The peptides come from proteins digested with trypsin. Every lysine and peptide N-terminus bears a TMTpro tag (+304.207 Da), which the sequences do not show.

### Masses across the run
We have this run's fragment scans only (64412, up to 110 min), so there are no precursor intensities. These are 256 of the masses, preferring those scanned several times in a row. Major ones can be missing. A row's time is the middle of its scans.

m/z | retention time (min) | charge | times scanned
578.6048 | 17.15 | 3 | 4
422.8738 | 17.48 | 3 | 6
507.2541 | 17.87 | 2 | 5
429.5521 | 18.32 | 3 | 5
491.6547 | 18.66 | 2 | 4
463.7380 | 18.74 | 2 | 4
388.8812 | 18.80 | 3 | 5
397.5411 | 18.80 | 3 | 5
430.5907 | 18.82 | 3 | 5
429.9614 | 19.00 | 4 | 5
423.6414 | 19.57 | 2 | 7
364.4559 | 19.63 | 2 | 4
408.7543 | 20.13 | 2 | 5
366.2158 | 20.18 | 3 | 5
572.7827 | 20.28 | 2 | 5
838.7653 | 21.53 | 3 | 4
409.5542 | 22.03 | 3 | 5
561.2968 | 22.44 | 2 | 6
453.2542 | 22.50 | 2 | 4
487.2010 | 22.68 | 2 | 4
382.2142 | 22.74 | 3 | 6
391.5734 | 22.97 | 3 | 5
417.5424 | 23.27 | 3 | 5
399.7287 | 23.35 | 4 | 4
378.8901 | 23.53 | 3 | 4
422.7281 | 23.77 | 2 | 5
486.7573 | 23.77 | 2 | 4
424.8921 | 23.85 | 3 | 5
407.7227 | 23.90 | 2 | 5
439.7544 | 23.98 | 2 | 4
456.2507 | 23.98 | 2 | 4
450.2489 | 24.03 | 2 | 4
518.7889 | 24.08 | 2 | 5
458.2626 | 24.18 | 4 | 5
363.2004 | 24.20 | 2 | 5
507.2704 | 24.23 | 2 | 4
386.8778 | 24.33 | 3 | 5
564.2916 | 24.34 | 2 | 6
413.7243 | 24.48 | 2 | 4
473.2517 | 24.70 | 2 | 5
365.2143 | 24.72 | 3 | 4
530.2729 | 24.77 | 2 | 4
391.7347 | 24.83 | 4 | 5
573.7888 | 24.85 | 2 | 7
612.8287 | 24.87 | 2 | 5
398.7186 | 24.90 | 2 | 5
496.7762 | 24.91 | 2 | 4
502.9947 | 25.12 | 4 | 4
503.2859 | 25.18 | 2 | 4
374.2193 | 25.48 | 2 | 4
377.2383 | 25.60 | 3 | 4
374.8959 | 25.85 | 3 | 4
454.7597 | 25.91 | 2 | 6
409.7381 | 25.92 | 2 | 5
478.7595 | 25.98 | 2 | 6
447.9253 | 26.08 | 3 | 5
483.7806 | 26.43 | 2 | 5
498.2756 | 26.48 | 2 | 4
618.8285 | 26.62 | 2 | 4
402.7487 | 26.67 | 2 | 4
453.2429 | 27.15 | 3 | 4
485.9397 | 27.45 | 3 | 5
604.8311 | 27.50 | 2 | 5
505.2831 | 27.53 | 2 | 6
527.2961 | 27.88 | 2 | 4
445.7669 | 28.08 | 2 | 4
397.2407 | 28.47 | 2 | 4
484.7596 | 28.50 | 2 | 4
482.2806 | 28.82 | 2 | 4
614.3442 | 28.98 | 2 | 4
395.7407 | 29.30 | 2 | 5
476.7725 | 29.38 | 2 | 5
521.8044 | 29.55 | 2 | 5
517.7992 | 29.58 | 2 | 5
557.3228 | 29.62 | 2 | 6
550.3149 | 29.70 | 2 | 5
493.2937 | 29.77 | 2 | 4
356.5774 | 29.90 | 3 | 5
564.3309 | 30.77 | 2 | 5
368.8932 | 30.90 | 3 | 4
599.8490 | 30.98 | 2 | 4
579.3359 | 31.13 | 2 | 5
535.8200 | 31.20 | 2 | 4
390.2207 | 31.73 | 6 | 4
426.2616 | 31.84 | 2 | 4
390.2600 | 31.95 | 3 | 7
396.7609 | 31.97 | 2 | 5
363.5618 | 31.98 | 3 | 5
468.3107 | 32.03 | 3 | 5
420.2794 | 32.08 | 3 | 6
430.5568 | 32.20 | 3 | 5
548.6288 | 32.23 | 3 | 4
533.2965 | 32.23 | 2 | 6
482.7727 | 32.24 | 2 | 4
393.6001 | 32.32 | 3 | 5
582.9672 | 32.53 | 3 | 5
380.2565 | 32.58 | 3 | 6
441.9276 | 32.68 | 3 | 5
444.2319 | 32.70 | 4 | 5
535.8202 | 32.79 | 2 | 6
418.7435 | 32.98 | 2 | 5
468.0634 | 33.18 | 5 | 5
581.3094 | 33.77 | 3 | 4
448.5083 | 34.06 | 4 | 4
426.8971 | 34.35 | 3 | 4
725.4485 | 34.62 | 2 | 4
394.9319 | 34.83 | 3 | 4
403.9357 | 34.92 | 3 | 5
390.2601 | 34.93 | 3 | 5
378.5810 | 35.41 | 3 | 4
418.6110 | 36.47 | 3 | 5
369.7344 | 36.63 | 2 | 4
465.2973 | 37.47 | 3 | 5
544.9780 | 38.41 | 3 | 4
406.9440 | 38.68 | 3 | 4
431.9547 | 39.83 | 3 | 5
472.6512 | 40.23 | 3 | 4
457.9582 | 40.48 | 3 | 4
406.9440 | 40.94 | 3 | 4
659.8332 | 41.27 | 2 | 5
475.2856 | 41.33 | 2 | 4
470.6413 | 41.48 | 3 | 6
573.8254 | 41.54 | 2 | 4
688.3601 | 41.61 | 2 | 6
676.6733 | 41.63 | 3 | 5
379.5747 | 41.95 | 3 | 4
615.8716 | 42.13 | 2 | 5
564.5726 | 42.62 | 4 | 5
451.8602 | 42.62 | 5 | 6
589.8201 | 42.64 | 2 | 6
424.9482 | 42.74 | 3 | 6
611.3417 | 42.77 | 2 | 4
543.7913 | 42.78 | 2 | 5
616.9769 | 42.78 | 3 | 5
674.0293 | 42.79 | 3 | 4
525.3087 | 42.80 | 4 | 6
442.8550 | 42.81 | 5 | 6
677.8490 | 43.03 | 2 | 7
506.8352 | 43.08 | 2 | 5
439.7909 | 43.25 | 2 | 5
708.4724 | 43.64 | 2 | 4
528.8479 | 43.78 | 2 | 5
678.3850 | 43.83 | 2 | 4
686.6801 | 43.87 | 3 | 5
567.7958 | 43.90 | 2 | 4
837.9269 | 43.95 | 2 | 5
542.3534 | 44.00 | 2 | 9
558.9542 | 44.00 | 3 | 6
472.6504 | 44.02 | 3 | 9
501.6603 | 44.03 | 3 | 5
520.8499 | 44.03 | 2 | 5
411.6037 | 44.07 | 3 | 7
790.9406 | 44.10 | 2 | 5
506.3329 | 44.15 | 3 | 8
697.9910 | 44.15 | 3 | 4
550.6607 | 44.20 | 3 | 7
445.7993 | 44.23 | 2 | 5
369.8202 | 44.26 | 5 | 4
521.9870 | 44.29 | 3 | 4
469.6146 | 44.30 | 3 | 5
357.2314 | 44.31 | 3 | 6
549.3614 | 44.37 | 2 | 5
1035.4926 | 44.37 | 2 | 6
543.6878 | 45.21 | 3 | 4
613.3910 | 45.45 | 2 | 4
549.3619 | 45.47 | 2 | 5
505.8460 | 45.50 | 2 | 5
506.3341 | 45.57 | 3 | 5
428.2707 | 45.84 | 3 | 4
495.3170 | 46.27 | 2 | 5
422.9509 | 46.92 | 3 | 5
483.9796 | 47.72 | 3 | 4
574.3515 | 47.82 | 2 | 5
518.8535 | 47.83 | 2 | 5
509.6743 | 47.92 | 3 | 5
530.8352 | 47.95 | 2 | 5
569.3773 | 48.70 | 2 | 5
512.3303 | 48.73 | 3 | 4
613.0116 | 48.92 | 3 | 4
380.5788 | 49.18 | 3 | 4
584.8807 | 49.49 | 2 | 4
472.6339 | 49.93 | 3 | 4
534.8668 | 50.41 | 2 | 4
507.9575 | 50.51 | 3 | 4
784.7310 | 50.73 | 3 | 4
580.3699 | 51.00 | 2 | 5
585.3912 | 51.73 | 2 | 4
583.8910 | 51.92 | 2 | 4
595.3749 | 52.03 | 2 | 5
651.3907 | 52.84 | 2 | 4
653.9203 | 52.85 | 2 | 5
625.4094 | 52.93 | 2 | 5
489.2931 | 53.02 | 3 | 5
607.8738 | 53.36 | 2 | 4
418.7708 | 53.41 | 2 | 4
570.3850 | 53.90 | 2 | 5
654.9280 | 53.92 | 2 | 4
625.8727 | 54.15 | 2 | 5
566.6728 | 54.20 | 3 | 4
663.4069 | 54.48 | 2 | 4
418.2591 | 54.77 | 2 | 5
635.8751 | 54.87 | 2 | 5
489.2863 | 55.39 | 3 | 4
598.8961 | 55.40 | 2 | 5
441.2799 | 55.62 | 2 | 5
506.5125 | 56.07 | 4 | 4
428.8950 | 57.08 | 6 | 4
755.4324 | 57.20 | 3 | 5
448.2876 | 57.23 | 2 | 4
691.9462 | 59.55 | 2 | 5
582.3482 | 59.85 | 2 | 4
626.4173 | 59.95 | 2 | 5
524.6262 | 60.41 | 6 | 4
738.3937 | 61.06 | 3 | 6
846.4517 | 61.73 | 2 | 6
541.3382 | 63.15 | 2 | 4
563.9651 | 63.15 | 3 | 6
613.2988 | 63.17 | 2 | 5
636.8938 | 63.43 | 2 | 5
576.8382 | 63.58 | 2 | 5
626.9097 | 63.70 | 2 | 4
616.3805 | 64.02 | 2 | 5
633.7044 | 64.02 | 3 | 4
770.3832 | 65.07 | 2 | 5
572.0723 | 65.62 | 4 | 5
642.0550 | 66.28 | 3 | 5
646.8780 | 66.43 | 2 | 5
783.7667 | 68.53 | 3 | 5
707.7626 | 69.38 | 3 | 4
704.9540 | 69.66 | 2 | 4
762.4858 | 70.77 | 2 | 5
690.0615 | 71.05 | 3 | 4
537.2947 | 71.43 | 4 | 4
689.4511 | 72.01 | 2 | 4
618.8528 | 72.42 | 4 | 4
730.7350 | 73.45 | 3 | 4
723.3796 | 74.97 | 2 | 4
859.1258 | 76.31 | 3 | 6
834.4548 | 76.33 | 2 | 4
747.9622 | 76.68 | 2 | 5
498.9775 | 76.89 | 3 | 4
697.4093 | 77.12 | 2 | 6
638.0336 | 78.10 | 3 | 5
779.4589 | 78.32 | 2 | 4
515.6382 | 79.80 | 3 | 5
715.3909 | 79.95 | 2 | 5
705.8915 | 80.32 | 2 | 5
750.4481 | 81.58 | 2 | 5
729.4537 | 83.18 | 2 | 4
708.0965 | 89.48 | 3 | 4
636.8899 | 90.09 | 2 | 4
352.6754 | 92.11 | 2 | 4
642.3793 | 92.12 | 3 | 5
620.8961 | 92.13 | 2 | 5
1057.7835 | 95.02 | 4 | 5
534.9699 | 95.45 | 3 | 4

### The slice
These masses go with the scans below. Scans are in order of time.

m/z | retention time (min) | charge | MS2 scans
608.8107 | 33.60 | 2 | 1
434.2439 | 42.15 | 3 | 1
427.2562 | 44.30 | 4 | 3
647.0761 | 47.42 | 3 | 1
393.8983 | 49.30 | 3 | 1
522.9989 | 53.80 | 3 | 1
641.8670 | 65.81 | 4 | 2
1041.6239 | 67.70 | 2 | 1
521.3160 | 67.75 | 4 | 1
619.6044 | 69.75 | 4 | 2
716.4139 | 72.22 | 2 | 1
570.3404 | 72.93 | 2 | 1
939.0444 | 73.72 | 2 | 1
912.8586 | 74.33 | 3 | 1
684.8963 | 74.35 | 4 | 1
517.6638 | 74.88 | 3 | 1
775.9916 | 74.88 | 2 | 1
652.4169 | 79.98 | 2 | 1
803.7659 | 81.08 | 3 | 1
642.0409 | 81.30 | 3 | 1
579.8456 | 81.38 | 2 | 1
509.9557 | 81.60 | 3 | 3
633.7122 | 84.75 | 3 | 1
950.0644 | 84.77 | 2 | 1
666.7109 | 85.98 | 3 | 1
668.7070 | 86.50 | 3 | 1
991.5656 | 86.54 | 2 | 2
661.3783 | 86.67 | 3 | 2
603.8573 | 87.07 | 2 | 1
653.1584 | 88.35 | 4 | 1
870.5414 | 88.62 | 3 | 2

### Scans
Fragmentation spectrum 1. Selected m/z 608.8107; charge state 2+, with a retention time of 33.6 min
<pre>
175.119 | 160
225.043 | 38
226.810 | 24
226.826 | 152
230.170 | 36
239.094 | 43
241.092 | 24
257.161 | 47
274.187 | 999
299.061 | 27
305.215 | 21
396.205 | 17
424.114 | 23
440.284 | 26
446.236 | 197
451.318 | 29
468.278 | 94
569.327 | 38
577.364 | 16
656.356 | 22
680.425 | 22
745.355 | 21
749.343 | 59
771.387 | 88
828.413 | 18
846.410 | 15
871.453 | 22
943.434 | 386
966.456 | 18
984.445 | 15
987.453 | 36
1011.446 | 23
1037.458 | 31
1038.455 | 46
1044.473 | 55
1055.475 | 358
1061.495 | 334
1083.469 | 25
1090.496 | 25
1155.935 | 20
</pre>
Sequence: YTSDGDVR
Reliability: high, 99%
Peak annotations:
- y2, 274.187
- b6, 943.434
- y4, 446.236
- y1, 175.119
- b1, 468.278
- b4, 771.387
- y7, 749.343
- y2-NH3, 257.161
- b2, 569.327
- a1, 440.284
- b3, 656.356
- intact tag, 305.215
- b5, 828.413

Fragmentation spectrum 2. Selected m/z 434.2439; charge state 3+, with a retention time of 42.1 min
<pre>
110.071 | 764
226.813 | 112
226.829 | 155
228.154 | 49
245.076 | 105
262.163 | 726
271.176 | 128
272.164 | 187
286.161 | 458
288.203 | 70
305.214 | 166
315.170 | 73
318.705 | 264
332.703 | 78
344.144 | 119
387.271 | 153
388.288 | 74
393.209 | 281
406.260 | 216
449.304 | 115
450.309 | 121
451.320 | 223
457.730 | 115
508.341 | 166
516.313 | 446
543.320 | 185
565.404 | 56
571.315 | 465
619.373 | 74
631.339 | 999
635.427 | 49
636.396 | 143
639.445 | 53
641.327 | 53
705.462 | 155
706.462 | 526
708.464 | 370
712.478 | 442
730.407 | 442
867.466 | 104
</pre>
Sequence: EHVDEVLR
Reliability: high, 99%
Peak annotations:
- y5, 631.339
- Imm-H, 110.071
- b2, 571.315
- b2++, 286.161
- y4, 516.313
- y6, 730.407
- b4++, 393.209
- a1, 406.260
- a2, 543.320
- intact tag, 305.214
- y3, 387.271
- y2-NH3, 271.176
- int VDE, 344.144
- b5++, 457.730
- int DE, 245.076
- y7, 867.466
- y2, 288.203

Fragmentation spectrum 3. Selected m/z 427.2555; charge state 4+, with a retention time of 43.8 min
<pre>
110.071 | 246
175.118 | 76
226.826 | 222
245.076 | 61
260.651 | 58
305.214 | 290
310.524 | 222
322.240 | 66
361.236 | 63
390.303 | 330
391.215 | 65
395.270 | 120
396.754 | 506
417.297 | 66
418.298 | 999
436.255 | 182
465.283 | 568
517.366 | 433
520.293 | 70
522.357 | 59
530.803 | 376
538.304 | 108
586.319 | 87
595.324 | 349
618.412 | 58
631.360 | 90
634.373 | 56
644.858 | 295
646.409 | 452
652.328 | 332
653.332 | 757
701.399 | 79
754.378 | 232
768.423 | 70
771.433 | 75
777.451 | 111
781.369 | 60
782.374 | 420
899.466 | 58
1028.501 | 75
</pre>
Sequence: IVQ[+0.9840]MHANKR
Reliability: high, 99%
Peak annotations:
- b1, 418.298
- y5++, 465.283
- y4++, 396.754
- b3, 646.409
- b2, 517.366
- y6++, 530.803
- y7++, 595.324
- a1, 390.303
- y8++, 644.858
- intact tag, 305.214
- Imm-H, 110.071
- y5+++, 310.524
- b4, 777.451
- y1, 175.118
- y3++, 361.236
- a3, 618.412

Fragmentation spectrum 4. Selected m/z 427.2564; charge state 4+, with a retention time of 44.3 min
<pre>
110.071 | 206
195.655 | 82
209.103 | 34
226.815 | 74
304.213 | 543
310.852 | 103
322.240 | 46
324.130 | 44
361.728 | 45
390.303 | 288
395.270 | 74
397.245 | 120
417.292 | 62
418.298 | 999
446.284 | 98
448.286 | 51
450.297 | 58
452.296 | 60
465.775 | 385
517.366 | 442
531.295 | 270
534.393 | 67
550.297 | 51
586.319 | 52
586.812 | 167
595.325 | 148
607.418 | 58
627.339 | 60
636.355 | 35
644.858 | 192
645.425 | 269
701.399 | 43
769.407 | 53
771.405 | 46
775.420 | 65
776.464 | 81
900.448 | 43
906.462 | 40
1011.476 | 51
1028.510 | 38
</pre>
Same precursor as scan 3. A modification may sit on another residue here, which would move the fragments between the two sites. The peaks in common include that scan's b1, b2, y7++ and y8++.
Sequence: IVQMHAN[+0.9840]KR
Reliability: high, 99%
Peak annotations:
- b1, 418.298
- y2++, 304.213
- b2, 517.366
- y5++, 465.775
- a1, 390.303
- y6++, 531.295
- b3, 645.425
- Imm-H, 110.071
- y8++, 644.858
- y7-NH3++, 586.812
- y7++, 595.325
- y4++, 397.245
- y5+++, 310.852
- b4, 776.464
- y2, 607.418
- b7++, 550.297
- y3++, 361.728
- int HAN[+0.9840], 324.130
- int HA, 209.103

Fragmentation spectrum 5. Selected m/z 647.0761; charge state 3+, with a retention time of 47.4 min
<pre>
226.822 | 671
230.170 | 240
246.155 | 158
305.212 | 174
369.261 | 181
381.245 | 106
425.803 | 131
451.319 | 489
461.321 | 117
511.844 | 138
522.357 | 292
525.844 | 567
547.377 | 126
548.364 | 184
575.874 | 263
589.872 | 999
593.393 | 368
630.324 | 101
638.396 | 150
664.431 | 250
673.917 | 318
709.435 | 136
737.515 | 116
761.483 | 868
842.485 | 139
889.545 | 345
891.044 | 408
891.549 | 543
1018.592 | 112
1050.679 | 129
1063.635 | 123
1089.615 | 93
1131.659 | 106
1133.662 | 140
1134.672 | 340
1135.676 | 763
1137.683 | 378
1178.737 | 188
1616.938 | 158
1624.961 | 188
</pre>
Sequence: KLAEQPAAAK
Reliability: high, 99%
Peak annotations:
- b5++, 589.872
- y5, 761.483
- b4++, 525.844
- y1, 451.319
- y3, 593.393
- y6, 889.545
- b7++, 673.917
- y2, 522.357
- y4, 664.431
- b5, 1178.737
- b1++, 369.261
- intact tag, 305.212
- b6++, 638.396
- b8++, 709.435
- b2++, 425.803
- b4, 1050.679
- b3++, 461.321
- b1, 737.515
- y7, 1018.592
- y5++, 381.245
- y8, 1089.615

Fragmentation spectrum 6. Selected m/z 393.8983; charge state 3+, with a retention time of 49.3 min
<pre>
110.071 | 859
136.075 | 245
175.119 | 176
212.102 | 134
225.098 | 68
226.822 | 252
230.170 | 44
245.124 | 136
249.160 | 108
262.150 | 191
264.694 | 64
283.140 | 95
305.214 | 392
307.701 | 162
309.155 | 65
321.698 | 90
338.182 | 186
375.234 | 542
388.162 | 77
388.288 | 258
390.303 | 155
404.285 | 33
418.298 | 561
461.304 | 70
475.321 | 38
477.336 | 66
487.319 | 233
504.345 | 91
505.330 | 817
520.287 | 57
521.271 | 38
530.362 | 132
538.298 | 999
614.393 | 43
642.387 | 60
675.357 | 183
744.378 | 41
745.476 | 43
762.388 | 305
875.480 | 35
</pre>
Sequence: LSHYLSR
Reliability: high, 99%
Peak annotations:
- y4, 538.298
- Imm-H, 110.071
- b2, 505.330
- b1, 418.298
- y3, 375.234
- intact tag, 305.214
- y6, 762.388
- Imm-Y, 136.075
- b2-H2O, 487.319
- y2, 262.150
- y5++, 338.182
- y5, 675.357
- y1, 175.119
- a1, 390.303
- y2-NH3, 245.124
- b3++, 321.698
- int SHY, 388.162
- int SH, 225.098
- a2, 477.336
- b3, 642.387
- y4-H2O, 520.287
- a3, 614.393
- y6-H2O, 744.378
- y4-NH3, 521.271

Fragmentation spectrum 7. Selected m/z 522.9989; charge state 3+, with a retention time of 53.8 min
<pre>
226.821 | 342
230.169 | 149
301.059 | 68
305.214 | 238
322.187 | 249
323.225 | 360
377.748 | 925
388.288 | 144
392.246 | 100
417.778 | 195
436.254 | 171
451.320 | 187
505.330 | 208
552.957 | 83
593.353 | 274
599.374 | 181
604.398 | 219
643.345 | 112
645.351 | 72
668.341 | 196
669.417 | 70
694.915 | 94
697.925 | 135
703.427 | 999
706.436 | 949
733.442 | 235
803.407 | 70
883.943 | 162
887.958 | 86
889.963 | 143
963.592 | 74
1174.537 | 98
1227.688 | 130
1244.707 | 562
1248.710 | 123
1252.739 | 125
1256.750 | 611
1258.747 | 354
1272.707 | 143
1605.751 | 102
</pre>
Sequence: SIVELNKR
Reliability: fairly high, 90%
Peak annotations:
- intact tag, 305.214
- b4, 733.442
- b3, 604.398
- b2, 505.330
- y4++, 417.778
- b1, 392.246
- y5, 963.592

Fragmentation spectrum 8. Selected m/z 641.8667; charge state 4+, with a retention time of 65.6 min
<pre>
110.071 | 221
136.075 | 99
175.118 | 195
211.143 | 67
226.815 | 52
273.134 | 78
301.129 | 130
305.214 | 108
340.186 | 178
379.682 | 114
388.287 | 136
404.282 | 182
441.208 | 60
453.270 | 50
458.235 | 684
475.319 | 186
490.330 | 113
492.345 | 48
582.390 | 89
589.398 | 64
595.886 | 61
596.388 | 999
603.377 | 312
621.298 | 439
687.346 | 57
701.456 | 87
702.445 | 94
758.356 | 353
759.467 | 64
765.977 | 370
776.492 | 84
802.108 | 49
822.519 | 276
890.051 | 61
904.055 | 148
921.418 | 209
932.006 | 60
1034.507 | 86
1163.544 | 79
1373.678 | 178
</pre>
Sequence: VAQVGKPLELYHYPADR
Reliability: high, 99%
Peak annotations:
- b6++, 596.388
- y4, 458.235
- y5, 621.298
- b9++, 765.977
- y6, 758.356
- b3, 603.377
- b10++, 822.519
- Imm-H, 110.071
- y7, 921.418
- y1, 175.118
- b2, 475.319
- b1, 404.282
- y11, 1373.678
- int PLE, 340.186
- b11++, 904.055
- int YH, 301.129
- y6++, 379.682
- int GK, 490.330
- intact tag, 305.214
- Imm-Y, 136.075
- b4, 702.445
- b8++, 701.456
- y8, 1034.507
- y9, 1163.544
- int YH-CO, 273.134
- int PL, 211.143
- int VGK, 589.398
- b5, 759.467
- y4-NH3, 441.208
- y13++, 932.006
- y11++, 687.346
- int PLEL, 453.270

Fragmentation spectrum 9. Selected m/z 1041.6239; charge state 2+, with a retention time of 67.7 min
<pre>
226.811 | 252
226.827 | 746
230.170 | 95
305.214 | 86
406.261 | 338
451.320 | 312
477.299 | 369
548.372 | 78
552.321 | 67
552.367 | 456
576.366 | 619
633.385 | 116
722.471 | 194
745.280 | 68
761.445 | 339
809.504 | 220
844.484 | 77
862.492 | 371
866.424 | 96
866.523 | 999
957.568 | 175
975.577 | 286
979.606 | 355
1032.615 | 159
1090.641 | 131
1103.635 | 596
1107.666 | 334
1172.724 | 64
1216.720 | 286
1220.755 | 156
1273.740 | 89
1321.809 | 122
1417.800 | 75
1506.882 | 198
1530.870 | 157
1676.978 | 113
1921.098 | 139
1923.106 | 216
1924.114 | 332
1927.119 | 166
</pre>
Sequence: TAVGQTIQIGSGITK
Reliability: high, 99%
Peak annotations:
- y6, 866.523
- b3, 576.366
- b8, 1103.635
- y2, 552.367
- b6, 862.492
- b2, 477.299
- y7, 979.606
- b5, 761.445
- b1, 406.261
- y8, 1107.666
- y1, 451.320
- b9, 1216.720
- b7, 975.577
- y5, 809.504
- y12, 1506.882
- y4, 722.471
- b7-H2O, 957.568
- p-H2O++, 1032.615
- b13, 1530.870
- y9, 1220.755
- y8-NH3, 1090.641
- y10, 1321.809
- b4, 633.385
- y14, 1676.978
- b10, 1273.740
- intact tag, 305.214
- a3, 548.372
- b6-H2O, 844.484
- b12, 1417.800

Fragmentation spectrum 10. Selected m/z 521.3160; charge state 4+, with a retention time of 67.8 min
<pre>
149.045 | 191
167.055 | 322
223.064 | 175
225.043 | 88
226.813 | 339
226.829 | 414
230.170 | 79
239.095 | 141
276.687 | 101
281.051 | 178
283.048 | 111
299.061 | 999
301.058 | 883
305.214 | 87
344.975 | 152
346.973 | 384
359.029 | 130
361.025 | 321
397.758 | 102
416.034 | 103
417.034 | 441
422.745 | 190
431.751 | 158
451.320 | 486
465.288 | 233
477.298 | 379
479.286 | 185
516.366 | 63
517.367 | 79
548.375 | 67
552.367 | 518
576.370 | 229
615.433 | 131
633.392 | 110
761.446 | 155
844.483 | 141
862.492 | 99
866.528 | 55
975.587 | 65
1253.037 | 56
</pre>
Same neutral mass as scan 9, in a different charge state and at about the same time. Recurring here: that scan's b3, b4, b5, b6, b7, y1, y2 and y6.
Sequence: TAVGQTIQIGSGITK
Reliability: high, 99%
Peak annotations:
- y2, 552.367
- y1, 451.320
- b2, 477.298
- b3, 576.370
- b5, 761.446
- b6-H2O, 844.483
- b4, 633.392
- y2++, 276.687
- b6, 862.492
- intact tag, 305.214
- a3, 548.375
- b7, 975.587
- y6, 866.528

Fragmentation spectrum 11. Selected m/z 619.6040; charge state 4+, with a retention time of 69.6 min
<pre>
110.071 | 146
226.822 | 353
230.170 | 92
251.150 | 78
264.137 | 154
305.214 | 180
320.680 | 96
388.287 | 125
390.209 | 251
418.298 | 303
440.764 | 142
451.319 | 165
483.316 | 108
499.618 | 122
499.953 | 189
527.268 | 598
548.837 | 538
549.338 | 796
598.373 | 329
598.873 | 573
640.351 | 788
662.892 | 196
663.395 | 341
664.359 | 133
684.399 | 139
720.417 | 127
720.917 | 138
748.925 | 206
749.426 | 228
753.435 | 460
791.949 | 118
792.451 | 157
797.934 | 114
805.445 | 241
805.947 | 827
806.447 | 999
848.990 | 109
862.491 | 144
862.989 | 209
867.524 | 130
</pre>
Sequence: LMDKVENGNIILHTNR
Reliability: high, 99%
Peak annotations:
- b2, 549.338
- y5, 640.351
- y4, 527.268
- b4++, 548.837
- y6, 753.435
- b5++, 598.373
- b1, 418.298
- y3, 390.209
- b9++, 805.445
- b6++, 662.892
- intact tag, 305.214
- y4++, 264.137
- Imm-H, 110.071
- b3, 664.359
- y5++, 320.680
- int LH, 251.150

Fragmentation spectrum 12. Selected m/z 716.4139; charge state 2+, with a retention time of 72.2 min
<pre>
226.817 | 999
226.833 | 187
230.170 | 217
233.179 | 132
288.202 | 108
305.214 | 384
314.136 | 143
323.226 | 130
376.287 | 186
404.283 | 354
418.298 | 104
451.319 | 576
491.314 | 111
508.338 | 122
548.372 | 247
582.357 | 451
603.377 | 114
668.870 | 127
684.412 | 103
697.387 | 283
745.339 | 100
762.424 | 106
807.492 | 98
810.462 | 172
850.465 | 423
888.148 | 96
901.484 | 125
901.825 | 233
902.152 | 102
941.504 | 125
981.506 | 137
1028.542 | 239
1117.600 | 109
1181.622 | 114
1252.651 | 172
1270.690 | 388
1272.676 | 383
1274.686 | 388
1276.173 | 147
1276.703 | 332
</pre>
Sequence: VSMLDMK
Reliability: high, 99%
Peak annotations:
- y1, 451.319
- y2, 582.357
- b5, 850.465
- intact tag, 305.214
- b1, 404.283
- y3, 697.387
- y6, 1028.542
- a1, 376.287
- y4, 810.462
- b6, 981.506
- y5, 941.504
- b2, 491.314

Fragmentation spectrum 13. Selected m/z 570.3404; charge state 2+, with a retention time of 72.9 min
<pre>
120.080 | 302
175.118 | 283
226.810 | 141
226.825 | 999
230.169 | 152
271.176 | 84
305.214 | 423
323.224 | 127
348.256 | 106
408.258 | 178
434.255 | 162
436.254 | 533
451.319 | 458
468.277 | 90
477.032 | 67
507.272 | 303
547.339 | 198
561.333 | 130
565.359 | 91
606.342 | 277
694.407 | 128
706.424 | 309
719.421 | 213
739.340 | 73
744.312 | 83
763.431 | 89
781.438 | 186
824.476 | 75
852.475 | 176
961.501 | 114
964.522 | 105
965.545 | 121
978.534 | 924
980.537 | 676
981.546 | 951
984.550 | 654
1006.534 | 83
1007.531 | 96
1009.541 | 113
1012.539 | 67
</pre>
Sequence: ELFSALR
Reliability: high, 98%
Peak annotations:
- intact tag, 305.214
- y6, 706.424
- Imm-F, 120.080
- y1, 175.118
- b2, 547.339
- b4, 781.438
- b5, 852.475
- b1, 434.255
- p-H2O++, 561.333
- b3, 694.407
- b4-H2O, 763.431
- y2-NH3, 271.176
- a5, 824.476

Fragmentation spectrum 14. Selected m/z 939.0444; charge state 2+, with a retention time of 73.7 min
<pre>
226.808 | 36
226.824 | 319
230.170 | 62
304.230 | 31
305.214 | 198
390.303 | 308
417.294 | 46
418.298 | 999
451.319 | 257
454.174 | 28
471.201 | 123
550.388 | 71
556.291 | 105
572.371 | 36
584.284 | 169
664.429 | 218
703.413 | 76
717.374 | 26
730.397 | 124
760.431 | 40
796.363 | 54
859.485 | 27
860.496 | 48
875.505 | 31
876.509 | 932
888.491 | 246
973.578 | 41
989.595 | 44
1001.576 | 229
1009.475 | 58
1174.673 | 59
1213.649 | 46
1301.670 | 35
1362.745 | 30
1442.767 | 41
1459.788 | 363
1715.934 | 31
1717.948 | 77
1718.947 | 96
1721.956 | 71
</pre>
Sequence: LPGMGQIPDNVK
Reliability: high, 99%
Peak annotations:
- b1, 418.298
- y5, 876.509
- y11, 1459.788
- a1, 390.303
- y1, 451.319
- b6, 888.491
- b7, 1001.576
- y3, 664.429
- intact tag, 305.214
- int PGMGQI, 584.284
- y11++, 730.397
- int PGMGQ, 471.201
- b4, 703.413
- y2, 550.388
- y8, 1174.673
- a6, 860.496
- b9, 1213.649
- y6, 989.595
- a7, 973.578
- y11-NH3, 1442.767
- b5, 760.431
- b3, 572.371
- y10, 1362.745
- y5-NH3, 859.485

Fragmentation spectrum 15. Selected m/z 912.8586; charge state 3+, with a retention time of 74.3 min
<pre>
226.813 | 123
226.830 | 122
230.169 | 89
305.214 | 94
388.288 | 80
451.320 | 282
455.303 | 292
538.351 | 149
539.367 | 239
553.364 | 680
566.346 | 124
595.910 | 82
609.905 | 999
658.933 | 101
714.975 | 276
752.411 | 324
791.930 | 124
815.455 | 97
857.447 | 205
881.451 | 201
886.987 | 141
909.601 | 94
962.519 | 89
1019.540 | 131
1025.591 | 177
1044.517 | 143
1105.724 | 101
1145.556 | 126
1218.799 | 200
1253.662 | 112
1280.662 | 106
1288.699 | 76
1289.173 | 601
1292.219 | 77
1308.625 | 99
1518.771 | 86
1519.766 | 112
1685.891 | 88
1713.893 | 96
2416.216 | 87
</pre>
Sequence: TKAPVLPIYTYEGEDK
Reliability: high, 99%
Peak annotations:
- b6++, 609.905
- b5++, 553.364
- y4, 752.411
- b3++, 455.303
- y1, 451.320
- b8++, 714.975
- y12-NH3++, 857.447
- y5, 881.451
- b6, 1218.799
- y6, 1044.517
- y7, 1145.556
- y2, 566.346
- y10 iso1, 1519.766
- b5, 1105.724
- y8, 1308.625
- y12-NH3, 1713.893
- b3, 909.601
- intact tag, 305.214
- y10, 1518.771

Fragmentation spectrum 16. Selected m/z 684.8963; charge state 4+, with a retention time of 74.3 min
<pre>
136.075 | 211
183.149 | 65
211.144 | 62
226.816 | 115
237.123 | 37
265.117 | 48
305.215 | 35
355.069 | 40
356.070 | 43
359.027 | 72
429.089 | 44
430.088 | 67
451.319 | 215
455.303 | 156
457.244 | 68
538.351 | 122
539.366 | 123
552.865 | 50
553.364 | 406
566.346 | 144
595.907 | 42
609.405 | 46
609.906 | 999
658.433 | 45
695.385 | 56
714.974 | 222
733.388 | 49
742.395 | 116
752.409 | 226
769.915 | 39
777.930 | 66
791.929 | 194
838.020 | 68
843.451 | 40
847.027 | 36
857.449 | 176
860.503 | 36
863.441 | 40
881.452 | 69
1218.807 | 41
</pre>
The same neutral mass as scan 15, in a different charge state and at about the same time. The peaks in common include that scan's b5++, b6, b6++, b8++, y1, y2, y4 and y5.
Sequence: TKAPVLPIYTYEGEDK
Reliability: high, 99%
Peak annotations:
- b6++, 609.906
- b5++, 553.364
- y4, 752.409
- b8++, 714.974
- y1, 451.319
- Imm-Y, 136.075
- y12-NH3++, 857.449
- b3++, 455.303
- y2, 566.346
- y5, 881.452
- b10-H2O++, 838.020
- int LP-CO, 183.149
- int LP, 211.144
- y3, 695.385
- int YT, 265.117
- b7++, 658.433
- b6, 1218.807
- y5-H2O, 863.441
- int YT-CO, 237.123
- b10++, 847.027
- intact tag, 305.215

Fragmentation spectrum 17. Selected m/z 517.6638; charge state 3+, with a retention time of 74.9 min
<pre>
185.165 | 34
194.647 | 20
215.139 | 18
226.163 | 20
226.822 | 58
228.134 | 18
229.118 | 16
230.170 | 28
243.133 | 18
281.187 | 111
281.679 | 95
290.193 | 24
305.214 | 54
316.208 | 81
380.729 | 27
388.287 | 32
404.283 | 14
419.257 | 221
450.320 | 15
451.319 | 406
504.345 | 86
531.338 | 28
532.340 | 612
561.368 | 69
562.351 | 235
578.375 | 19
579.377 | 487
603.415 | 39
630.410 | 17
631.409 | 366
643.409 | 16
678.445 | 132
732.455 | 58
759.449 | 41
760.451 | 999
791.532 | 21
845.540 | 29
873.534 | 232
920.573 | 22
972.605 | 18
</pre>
Sequence: NLVELVQK
Reliability: high, 99%
Peak annotations:
- b4, 760.451
- b2, 532.340
- y2, 579.377
- y1, 451.319
- b3, 631.409
- y2-NH3, 562.351
- b5, 873.534
- b1, 419.257
- y3, 678.445
- y2-NH3++, 281.679
- a2, 504.345
- y2-H2O, 561.368
- a4, 732.455
- intact tag, 305.214
- a3, 603.415
- a5, 845.540
- y2++, 290.193
- y5, 920.573
- y4, 791.532
- y1++, 226.163
- int EL, 243.133
- int EL-CO, 215.139
- b6, 972.605
- int VQ, 228.134
- int VE, 229.118

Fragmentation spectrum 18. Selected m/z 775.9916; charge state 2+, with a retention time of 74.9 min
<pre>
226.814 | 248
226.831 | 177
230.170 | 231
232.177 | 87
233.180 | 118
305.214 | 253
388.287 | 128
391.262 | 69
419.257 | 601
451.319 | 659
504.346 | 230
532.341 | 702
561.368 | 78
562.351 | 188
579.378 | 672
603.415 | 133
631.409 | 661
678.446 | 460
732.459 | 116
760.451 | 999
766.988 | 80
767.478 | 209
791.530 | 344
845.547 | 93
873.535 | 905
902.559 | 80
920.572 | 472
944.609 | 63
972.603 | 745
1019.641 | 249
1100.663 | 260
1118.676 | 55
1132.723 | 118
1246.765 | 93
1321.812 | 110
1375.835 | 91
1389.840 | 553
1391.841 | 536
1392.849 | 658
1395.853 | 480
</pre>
The same neutral mass as scan 17, at another charge and at about the same time. The peaks in common include that scan's b4, b5, b6, y1, y2, y3, y4 and y5.
Sequence: NLVELVQK
Reliability: high, 99%
Peak annotations:
- b4, 760.451
- b5, 873.535
- b6, 972.603
- b2, 532.341
- y2, 579.378
- b3, 631.409
- y1, 451.319
- b1, 419.257
- y5, 920.572
- y3, 678.446
- y4, 791.530
- b7, 1100.663
- intact tag, 305.214
- y6, 1019.641
- a2, 504.346
- p-NH3++, 767.478
- y2-NH3, 562.351
- a3, 603.415
- y7, 1132.723
- a4, 732.459
- p-H2O++, 766.988
- y5-H2O, 902.559
- y2-H2O, 561.368
- a1, 391.262
- a6, 944.609

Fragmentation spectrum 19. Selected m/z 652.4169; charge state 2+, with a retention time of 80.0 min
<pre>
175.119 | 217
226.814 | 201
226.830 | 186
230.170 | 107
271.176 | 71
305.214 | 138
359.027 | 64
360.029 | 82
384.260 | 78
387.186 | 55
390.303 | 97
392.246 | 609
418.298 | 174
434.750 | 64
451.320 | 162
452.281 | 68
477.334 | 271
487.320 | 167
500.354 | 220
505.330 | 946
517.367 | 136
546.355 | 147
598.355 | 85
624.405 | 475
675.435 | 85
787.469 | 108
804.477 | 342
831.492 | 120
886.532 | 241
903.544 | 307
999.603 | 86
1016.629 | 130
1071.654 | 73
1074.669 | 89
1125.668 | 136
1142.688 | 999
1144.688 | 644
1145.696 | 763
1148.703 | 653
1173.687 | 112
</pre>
Sequence: LVSAEVLLR
Reliability: high, 99%
Peak annotations:
- b5, 804.477
- b6, 903.544
- y8, 886.532
- y4, 500.354
- y1, 175.119
- b1, 418.298
- intact tag, 305.214
- b2, 517.367
- b7, 1016.629
- y7, 787.469
- a1, 390.303
- b4, 675.435
- y3-NH3, 384.260
- y2-NH3, 271.176
- int VSAE, 387.186

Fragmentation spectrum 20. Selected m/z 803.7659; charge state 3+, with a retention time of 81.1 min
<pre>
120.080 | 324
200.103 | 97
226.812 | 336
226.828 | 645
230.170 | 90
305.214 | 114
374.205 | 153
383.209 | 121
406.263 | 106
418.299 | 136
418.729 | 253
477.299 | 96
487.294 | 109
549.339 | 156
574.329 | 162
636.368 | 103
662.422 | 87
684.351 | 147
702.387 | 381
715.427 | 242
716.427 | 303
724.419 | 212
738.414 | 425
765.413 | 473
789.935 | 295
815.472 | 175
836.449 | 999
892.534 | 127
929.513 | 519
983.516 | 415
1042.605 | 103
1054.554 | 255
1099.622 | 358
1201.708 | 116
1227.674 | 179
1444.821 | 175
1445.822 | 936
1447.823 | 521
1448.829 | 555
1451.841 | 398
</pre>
Sequence: LMSEAFAQQGINIQSAQIR
Reliability: high, 99%
Peak annotations:
- b5, 836.449
- y8, 929.513
- b4, 765.413
- b6, 983.516
- y6, 702.387
- y10, 1099.622
- Imm-F, 120.080
- b7, 1054.554
- y11, 1227.674
- y7, 815.472
- y5, 574.329
- b2, 549.339
- b1, 418.299
- intact tag, 305.214
- y4, 487.294
- b3, 636.368
- y9, 1042.605
- int AQ, 200.103

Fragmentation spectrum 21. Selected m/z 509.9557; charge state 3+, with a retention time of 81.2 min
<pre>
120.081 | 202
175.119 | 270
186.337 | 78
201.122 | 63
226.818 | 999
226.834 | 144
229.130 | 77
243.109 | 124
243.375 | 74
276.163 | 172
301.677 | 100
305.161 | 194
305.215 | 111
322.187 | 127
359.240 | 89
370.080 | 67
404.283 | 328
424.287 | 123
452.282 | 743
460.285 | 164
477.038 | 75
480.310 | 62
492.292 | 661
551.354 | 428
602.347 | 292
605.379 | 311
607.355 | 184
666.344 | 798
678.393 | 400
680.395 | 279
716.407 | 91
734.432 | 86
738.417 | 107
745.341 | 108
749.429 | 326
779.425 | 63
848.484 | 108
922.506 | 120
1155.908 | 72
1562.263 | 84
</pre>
Sequence: VM[+15.9949]DLAAFTLAR
Reliability: high, 99%
Peak annotations:
- b3, 666.344
- y6, 678.393
- b1, 404.283
- y7, 749.429
- b3-CH4SO, 602.347
- y1, 175.119
- Imm-F, 120.081
- y5, 607.355
- y4, 460.285
- intact tag, 305.215
- y3, 359.240
- y2-NH3, 229.130
- b4, 779.425

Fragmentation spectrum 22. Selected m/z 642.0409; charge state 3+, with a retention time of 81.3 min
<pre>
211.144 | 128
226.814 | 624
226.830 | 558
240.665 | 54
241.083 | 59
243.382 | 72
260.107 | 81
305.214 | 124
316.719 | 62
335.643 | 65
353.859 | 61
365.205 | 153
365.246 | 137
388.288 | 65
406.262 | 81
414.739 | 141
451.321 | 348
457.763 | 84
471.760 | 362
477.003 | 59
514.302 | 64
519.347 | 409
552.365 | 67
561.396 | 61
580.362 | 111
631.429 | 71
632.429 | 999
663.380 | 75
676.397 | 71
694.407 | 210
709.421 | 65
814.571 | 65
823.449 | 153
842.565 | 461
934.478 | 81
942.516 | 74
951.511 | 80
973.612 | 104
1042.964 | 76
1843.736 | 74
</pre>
Sequence: TLLPLMQENEK
Reliability: high, 99%
Peak annotations:
- b3, 632.429
- b5, 842.565
- b2, 519.347
- y1, 451.321
- y3, 694.407
- y4, 823.449
- int LP, 211.144
- intact tag, 305.214
- y2, 580.362
- b6, 973.612
- b1, 406.262
- y5-NH3, 934.478
- int MQ, 260.107
- y5, 951.511
- y3-H2O, 676.397
- a5, 814.571

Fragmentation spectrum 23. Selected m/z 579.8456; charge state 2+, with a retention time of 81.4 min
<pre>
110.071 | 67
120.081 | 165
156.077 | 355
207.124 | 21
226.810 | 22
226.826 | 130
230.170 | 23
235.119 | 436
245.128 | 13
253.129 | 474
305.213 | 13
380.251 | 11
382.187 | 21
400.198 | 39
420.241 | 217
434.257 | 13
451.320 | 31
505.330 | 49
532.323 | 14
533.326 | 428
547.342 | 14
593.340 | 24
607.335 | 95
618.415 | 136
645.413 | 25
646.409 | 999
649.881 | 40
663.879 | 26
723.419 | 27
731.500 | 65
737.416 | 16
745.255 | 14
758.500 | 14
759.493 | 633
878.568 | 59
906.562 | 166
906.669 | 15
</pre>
Sequence: DLIIFPH
Reliability: high, 99%
Peak annotations:
- b3, 646.409
- b4, 759.493
- y2, 253.129
- y2-H2O, 235.119
- b2, 533.326
- y1, 156.077
- b1, 420.241
- b5, 906.562
- Imm-F, 120.081
- a3, 618.415
- Imm-H, 110.071
- a4, 731.500
- a5, 878.568
- a2, 505.330
- y3, 400.198
- y3-H2O, 382.187
- intact tag, 305.213
- int FP, 245.128

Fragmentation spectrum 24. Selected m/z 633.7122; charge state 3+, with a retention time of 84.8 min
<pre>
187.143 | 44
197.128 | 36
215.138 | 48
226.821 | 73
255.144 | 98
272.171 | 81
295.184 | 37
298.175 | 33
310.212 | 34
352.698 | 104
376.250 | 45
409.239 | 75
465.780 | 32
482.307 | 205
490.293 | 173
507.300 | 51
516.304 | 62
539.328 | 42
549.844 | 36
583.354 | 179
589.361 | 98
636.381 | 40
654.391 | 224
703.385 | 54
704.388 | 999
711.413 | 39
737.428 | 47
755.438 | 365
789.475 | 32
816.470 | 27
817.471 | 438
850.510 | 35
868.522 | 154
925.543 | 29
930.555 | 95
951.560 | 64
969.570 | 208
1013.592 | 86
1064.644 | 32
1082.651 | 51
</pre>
Sequence: ANVDILTLTATPIPR
Reliability: high, 99%
Peak annotations:
- b4, 704.388
- b5, 817.471
- y7, 755.438
- y6, 654.391
- y9, 969.570
- y4, 482.307
- y5, 583.354
- b2, 490.293
- y8, 868.522
- b3, 589.361
- y2-NH3, 255.144
- b6, 930.555
- b7-H2O, 1013.592
- y2, 272.171
- y9-H2O, 951.560
- y10, 1082.651
- int LT, 215.138
- y7-H2O, 737.428
- b1, 376.250
- int LT-CO, 187.143
- y6-H2O, 636.381
- int LT-H2O, 197.128
- y8-H2O, 850.510
- a5, 789.475
- y10-H2O, 1064.644

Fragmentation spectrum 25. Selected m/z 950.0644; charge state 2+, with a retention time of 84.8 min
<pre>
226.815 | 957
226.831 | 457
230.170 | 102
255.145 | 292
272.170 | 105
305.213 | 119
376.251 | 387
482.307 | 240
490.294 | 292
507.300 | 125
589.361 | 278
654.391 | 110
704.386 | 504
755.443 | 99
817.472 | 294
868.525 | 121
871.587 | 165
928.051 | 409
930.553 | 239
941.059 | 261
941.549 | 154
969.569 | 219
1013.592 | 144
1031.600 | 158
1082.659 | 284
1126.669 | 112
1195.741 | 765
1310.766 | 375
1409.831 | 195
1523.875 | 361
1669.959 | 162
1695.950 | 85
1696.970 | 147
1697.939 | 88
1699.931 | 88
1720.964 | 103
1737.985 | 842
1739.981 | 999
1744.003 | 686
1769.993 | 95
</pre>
Same neutral mass as scan 24, in a different charge state and at about the same time. Shared peaks include that scan's b6, y2, y4, y6, y7, y8, y9 and y10.
Sequence: ANVDILTLTATPIPR
Reliability: high, 99%
Peak annotations:
- y11, 1195.741
- b4, 704.386
- b1, 376.251
- y12, 1310.766
- y14, 1523.875
- b5, 817.472
- y2-NH3, 255.145
- b2, 490.294
- y10, 1082.659
- b3, 589.361
- p-H2O++, 941.059
- y4, 482.307
- b6, 930.553
- y9, 969.569
- y13, 1409.831
- b7, 1031.600
- p-NH3++, 941.549
- b7-H2O, 1013.592
- y8, 868.525
- intact tag, 305.213
- b8-H2O, 1126.669
- y6, 654.391
- y2, 272.170
- y7, 755.443

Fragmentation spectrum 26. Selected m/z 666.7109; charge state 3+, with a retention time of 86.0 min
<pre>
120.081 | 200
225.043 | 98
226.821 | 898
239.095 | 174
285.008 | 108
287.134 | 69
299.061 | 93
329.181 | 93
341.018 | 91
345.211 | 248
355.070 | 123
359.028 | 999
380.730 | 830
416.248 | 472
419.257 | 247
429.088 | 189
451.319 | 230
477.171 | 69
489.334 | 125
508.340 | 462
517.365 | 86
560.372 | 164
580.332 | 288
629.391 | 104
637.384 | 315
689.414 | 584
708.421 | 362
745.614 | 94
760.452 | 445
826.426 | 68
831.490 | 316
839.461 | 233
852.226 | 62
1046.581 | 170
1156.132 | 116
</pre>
Sequence: AIAEAAAQLM[+15.9949]AEGK
Reliability: high, 99%
Peak annotations:
- b4, 689.414
- y2, 508.340
- b5, 760.452
- y4, 708.421
- b6, 831.490
- y3, 637.384
- y1, 451.319
- b3, 560.372
- b2, 489.334

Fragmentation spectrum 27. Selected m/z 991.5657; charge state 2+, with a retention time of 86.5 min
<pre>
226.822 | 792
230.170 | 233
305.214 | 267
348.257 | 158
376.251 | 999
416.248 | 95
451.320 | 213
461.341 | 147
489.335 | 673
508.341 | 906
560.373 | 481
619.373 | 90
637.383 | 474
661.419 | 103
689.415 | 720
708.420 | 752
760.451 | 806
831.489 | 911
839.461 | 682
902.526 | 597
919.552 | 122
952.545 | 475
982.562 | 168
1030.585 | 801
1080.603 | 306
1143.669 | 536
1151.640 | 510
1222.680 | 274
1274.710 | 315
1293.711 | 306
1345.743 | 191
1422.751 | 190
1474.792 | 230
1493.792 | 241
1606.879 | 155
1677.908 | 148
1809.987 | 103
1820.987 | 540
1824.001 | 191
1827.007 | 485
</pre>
Against scan 26, this peptide measures about 15.99 Da lighter. Shared peaks include scan 26's b3, b4, b5, b6, y1, y2, y3 and y4.
Sequence: AIAEAAAQLMAEGK
Reliability: high, 99%
Peak annotations:
- b1, 376.251
- b6, 831.489
- y2, 508.341
- b5, 760.451
- b8, 1030.585
- y4, 708.420
- b4, 689.415
- y5, 839.461
- b2, 489.335
- b7, 902.526
- b9, 1143.669
- y8, 1151.640
- b3, 560.373
- y6, 952.545
- y3, 637.383
- b10, 1274.710
- y10, 1293.711
- y7, 1080.603
- y9, 1222.680
- intact tag, 305.214
- y12, 1493.792
- b12, 1474.792
- y1, 451.320
- b11, 1345.743
- y11, 1422.751
- p-H2O++, 982.562
- a1, 348.257
- y13, 1606.879
- a2, 461.341
- a4, 661.419
- y3-H2O, 619.373

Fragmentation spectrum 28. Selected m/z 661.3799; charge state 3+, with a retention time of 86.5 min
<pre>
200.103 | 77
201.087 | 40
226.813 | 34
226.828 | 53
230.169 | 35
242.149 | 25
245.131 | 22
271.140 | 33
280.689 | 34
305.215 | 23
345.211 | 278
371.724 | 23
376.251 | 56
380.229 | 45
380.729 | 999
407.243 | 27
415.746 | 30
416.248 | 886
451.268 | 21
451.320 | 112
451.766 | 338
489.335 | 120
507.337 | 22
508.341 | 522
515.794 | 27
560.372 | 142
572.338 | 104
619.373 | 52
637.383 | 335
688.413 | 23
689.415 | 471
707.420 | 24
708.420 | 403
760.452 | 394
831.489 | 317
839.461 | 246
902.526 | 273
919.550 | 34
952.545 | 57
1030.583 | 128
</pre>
Same neutral mass as scan 27, in a different charge state and at about the same time. Recurring here: scan 27's b7, b8, y1, y2, y3, y4, y5 and y6.
Sequence: AIAEAAAQLMAEGK
Reliability: high, 99%
Peak annotations:
- y2, 508.341
- b4, 689.415
- y4, 708.420
- b5, 760.452
- y3, 637.383
- b6, 831.489
- b7, 902.526
- y5, 839.461
- b3, 560.372
- b8, 1030.583
- b2, 489.335
- y1, 451.320
- int AQ, 200.103
- y6, 952.545
- b1, 376.251
- y3-H2O, 619.373
- int AE, 201.087
- int AAQ, 271.140
- int QL, 242.149
- intact tag, 305.215
- int LM, 245.131

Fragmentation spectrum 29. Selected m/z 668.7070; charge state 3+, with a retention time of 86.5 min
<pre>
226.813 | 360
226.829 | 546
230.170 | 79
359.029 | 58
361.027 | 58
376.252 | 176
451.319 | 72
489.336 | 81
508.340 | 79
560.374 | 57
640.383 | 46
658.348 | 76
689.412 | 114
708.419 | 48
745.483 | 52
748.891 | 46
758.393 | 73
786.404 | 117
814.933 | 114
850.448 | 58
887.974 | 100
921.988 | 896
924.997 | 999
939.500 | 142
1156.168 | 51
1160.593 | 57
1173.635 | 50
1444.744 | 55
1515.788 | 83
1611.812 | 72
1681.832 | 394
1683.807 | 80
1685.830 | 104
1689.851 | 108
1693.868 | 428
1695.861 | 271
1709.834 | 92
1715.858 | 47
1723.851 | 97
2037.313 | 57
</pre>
Compared with scan 28, the neutral mass is about 21.98 Da heavier. Recurring here: that scan's b1, b2, b3, b4, y1 and y2.
Sequence: AIAEAAAQLMAEGK plus a sodium ion in place of a proton (+21.982 Da), site not determined
Reliability: fairly high, 90%
Peak annotations:
- b1, 376.252
- y13++, 814.933
- b4, 689.412
- y12, 1515.788
- b2, 489.336
- y2, 508.340
- y10++, 658.348
- y12++, 758.393
- y13-NH3, 1611.812
- y1, 451.319
- b3, 560.374
- y11, 1444.744
- y8, 1173.635

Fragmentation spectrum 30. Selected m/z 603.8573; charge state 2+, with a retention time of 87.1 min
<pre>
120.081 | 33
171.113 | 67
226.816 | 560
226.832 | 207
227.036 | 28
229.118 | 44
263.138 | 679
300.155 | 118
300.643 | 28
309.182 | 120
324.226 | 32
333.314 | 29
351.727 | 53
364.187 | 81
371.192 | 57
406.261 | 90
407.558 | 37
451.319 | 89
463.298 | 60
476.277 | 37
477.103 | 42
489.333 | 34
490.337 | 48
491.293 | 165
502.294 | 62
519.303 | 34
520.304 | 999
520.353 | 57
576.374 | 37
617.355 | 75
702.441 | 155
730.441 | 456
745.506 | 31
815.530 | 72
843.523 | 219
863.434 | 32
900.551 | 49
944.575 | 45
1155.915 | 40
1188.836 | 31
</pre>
Sequence: TNPLLTPF
Reliability: high, 99%
Peak annotations:
- b2, 520.304
- y2, 263.138
- b4, 730.441
- b5, 843.523
- a4, 702.441
- b1, 406.261
- y3, 364.187
- b3, 617.355
- a5, 815.530
- b2-H2O, 502.294
- b6, 944.575
- Imm-F, 120.081
- int PLL, 324.226

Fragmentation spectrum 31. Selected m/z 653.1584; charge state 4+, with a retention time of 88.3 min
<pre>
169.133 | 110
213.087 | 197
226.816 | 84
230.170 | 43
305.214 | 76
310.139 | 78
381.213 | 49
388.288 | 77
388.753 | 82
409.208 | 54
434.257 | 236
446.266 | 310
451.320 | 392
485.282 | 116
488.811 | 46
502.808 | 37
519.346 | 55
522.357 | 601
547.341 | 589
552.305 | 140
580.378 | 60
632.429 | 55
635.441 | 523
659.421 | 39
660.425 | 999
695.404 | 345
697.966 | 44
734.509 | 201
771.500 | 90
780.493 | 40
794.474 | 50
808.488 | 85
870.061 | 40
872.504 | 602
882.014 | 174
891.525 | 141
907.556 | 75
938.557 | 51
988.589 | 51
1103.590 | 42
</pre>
Sequence: EIIPDPVFKDLVIAK
Reliability: high, 99%
Peak annotations:
- b3, 660.425
- b5, 872.504
- y2, 522.357
- b2, 547.341
- y3, 635.441
- y1, 451.320
- int FKD, 695.404
- b1, 434.257
- y4, 734.509
- int PD, 213.087
- b10++, 882.014
- int PVFKD, 891.525
- y8++, 771.500
- int FKDL, 808.488
- int PDP, 310.139
- intact tag, 305.214
- int FK, 580.378
- a3, 632.429
- a2, 519.346
- int PDPV, 409.208
- b11++, 938.557
- int VFKD, 794.474
- y7++, 697.966

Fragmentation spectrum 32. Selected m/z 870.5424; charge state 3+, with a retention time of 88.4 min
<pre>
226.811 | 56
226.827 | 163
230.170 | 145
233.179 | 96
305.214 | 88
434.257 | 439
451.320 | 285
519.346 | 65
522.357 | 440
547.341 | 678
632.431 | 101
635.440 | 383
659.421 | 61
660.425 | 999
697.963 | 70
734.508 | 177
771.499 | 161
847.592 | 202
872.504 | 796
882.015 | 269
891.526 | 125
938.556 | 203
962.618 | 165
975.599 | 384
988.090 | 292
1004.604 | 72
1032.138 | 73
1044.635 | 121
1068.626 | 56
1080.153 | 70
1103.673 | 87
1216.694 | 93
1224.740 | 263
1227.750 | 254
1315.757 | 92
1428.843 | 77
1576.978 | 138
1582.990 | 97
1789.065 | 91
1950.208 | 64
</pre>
Same neutral mass as scan 31, in a different charge state and at about the same time. The peaks in common include that scan's b10++, b11++, y1, y2, y3, y4, y7++ and y8++.
Sequence: EIIPDPVFKDLVIAK
Reliability: high, 99%
Peak annotations:
- b3, 660.425
- b5, 872.504
- b2, 547.341
- y2, 522.357
- b1, 434.257
- y12++, 975.599
- y3, 635.440
- b12++, 988.090
- y1, 451.320
- b10++, 882.015
- b11++, 938.556
- y5, 847.592
- y4, 734.508
- y6, 962.618
- y8++, 771.499
- int PVFKD, 891.526
- b13++, 1044.635
- a3, 632.431
- intact tag, 305.214
- y13++, 1032.138
- int PVFKDL, 1004.604
- y7++, 697.963
- b14++, 1080.153
- a2, 519.346
- b7, 1068.626

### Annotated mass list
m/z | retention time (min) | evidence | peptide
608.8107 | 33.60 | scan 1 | YTSDGDVR
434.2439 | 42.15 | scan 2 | EHVDEVLR
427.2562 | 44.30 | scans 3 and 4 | IVQMHAN[+0.9840]KR
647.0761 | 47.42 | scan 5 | KLAEQPAAAK
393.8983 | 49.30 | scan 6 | LSHYLSR
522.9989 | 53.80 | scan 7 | SIVELNKR
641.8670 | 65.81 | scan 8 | VAQVGKPLELYHYPADR
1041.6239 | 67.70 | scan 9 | TAVGQTIQIGSGITK
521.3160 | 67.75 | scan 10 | TAVGQTIQIGSGITK
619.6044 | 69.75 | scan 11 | LMDKVENGNIILHTNR
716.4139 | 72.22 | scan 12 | VSMLDMK
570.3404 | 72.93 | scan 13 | ELFSALR
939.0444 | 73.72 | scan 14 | LPGMGQIPDNVK
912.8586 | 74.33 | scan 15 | TKAPVLPIYTYEGEDK
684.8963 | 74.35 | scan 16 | TKAPVLPIYTYEGEDK
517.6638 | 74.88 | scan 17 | NLVELVQK
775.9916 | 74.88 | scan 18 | NLVELVQK
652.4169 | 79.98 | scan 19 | LVSAEVLLR
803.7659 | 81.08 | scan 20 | LMSEAFAQQGINIQSAQIR
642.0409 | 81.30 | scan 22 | TLLPLMQENEK
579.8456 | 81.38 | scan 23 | DLIIFPH
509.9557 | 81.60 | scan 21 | VM[+15.9949]DLAAFTLAR
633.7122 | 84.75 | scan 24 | ANVDILTLTATPIPR
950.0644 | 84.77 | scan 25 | ANVDILTLTATPIPR
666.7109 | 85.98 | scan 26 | AIAEAAAQLM[+15.9949]AEGK
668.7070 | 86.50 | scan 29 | AIAEAAAQLMAEGK + a sodium ion in place of a proton (+21.982 Da) (site open)
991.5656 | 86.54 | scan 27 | AIAEAAAQLMAEGK
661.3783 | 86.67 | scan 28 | AIAEAAAQLMAEGK
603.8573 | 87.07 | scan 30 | TNPLLTPF
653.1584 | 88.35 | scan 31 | EIIPDPVFKDLVIAK
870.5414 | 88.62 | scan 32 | EIIPDPVFKDLVIAK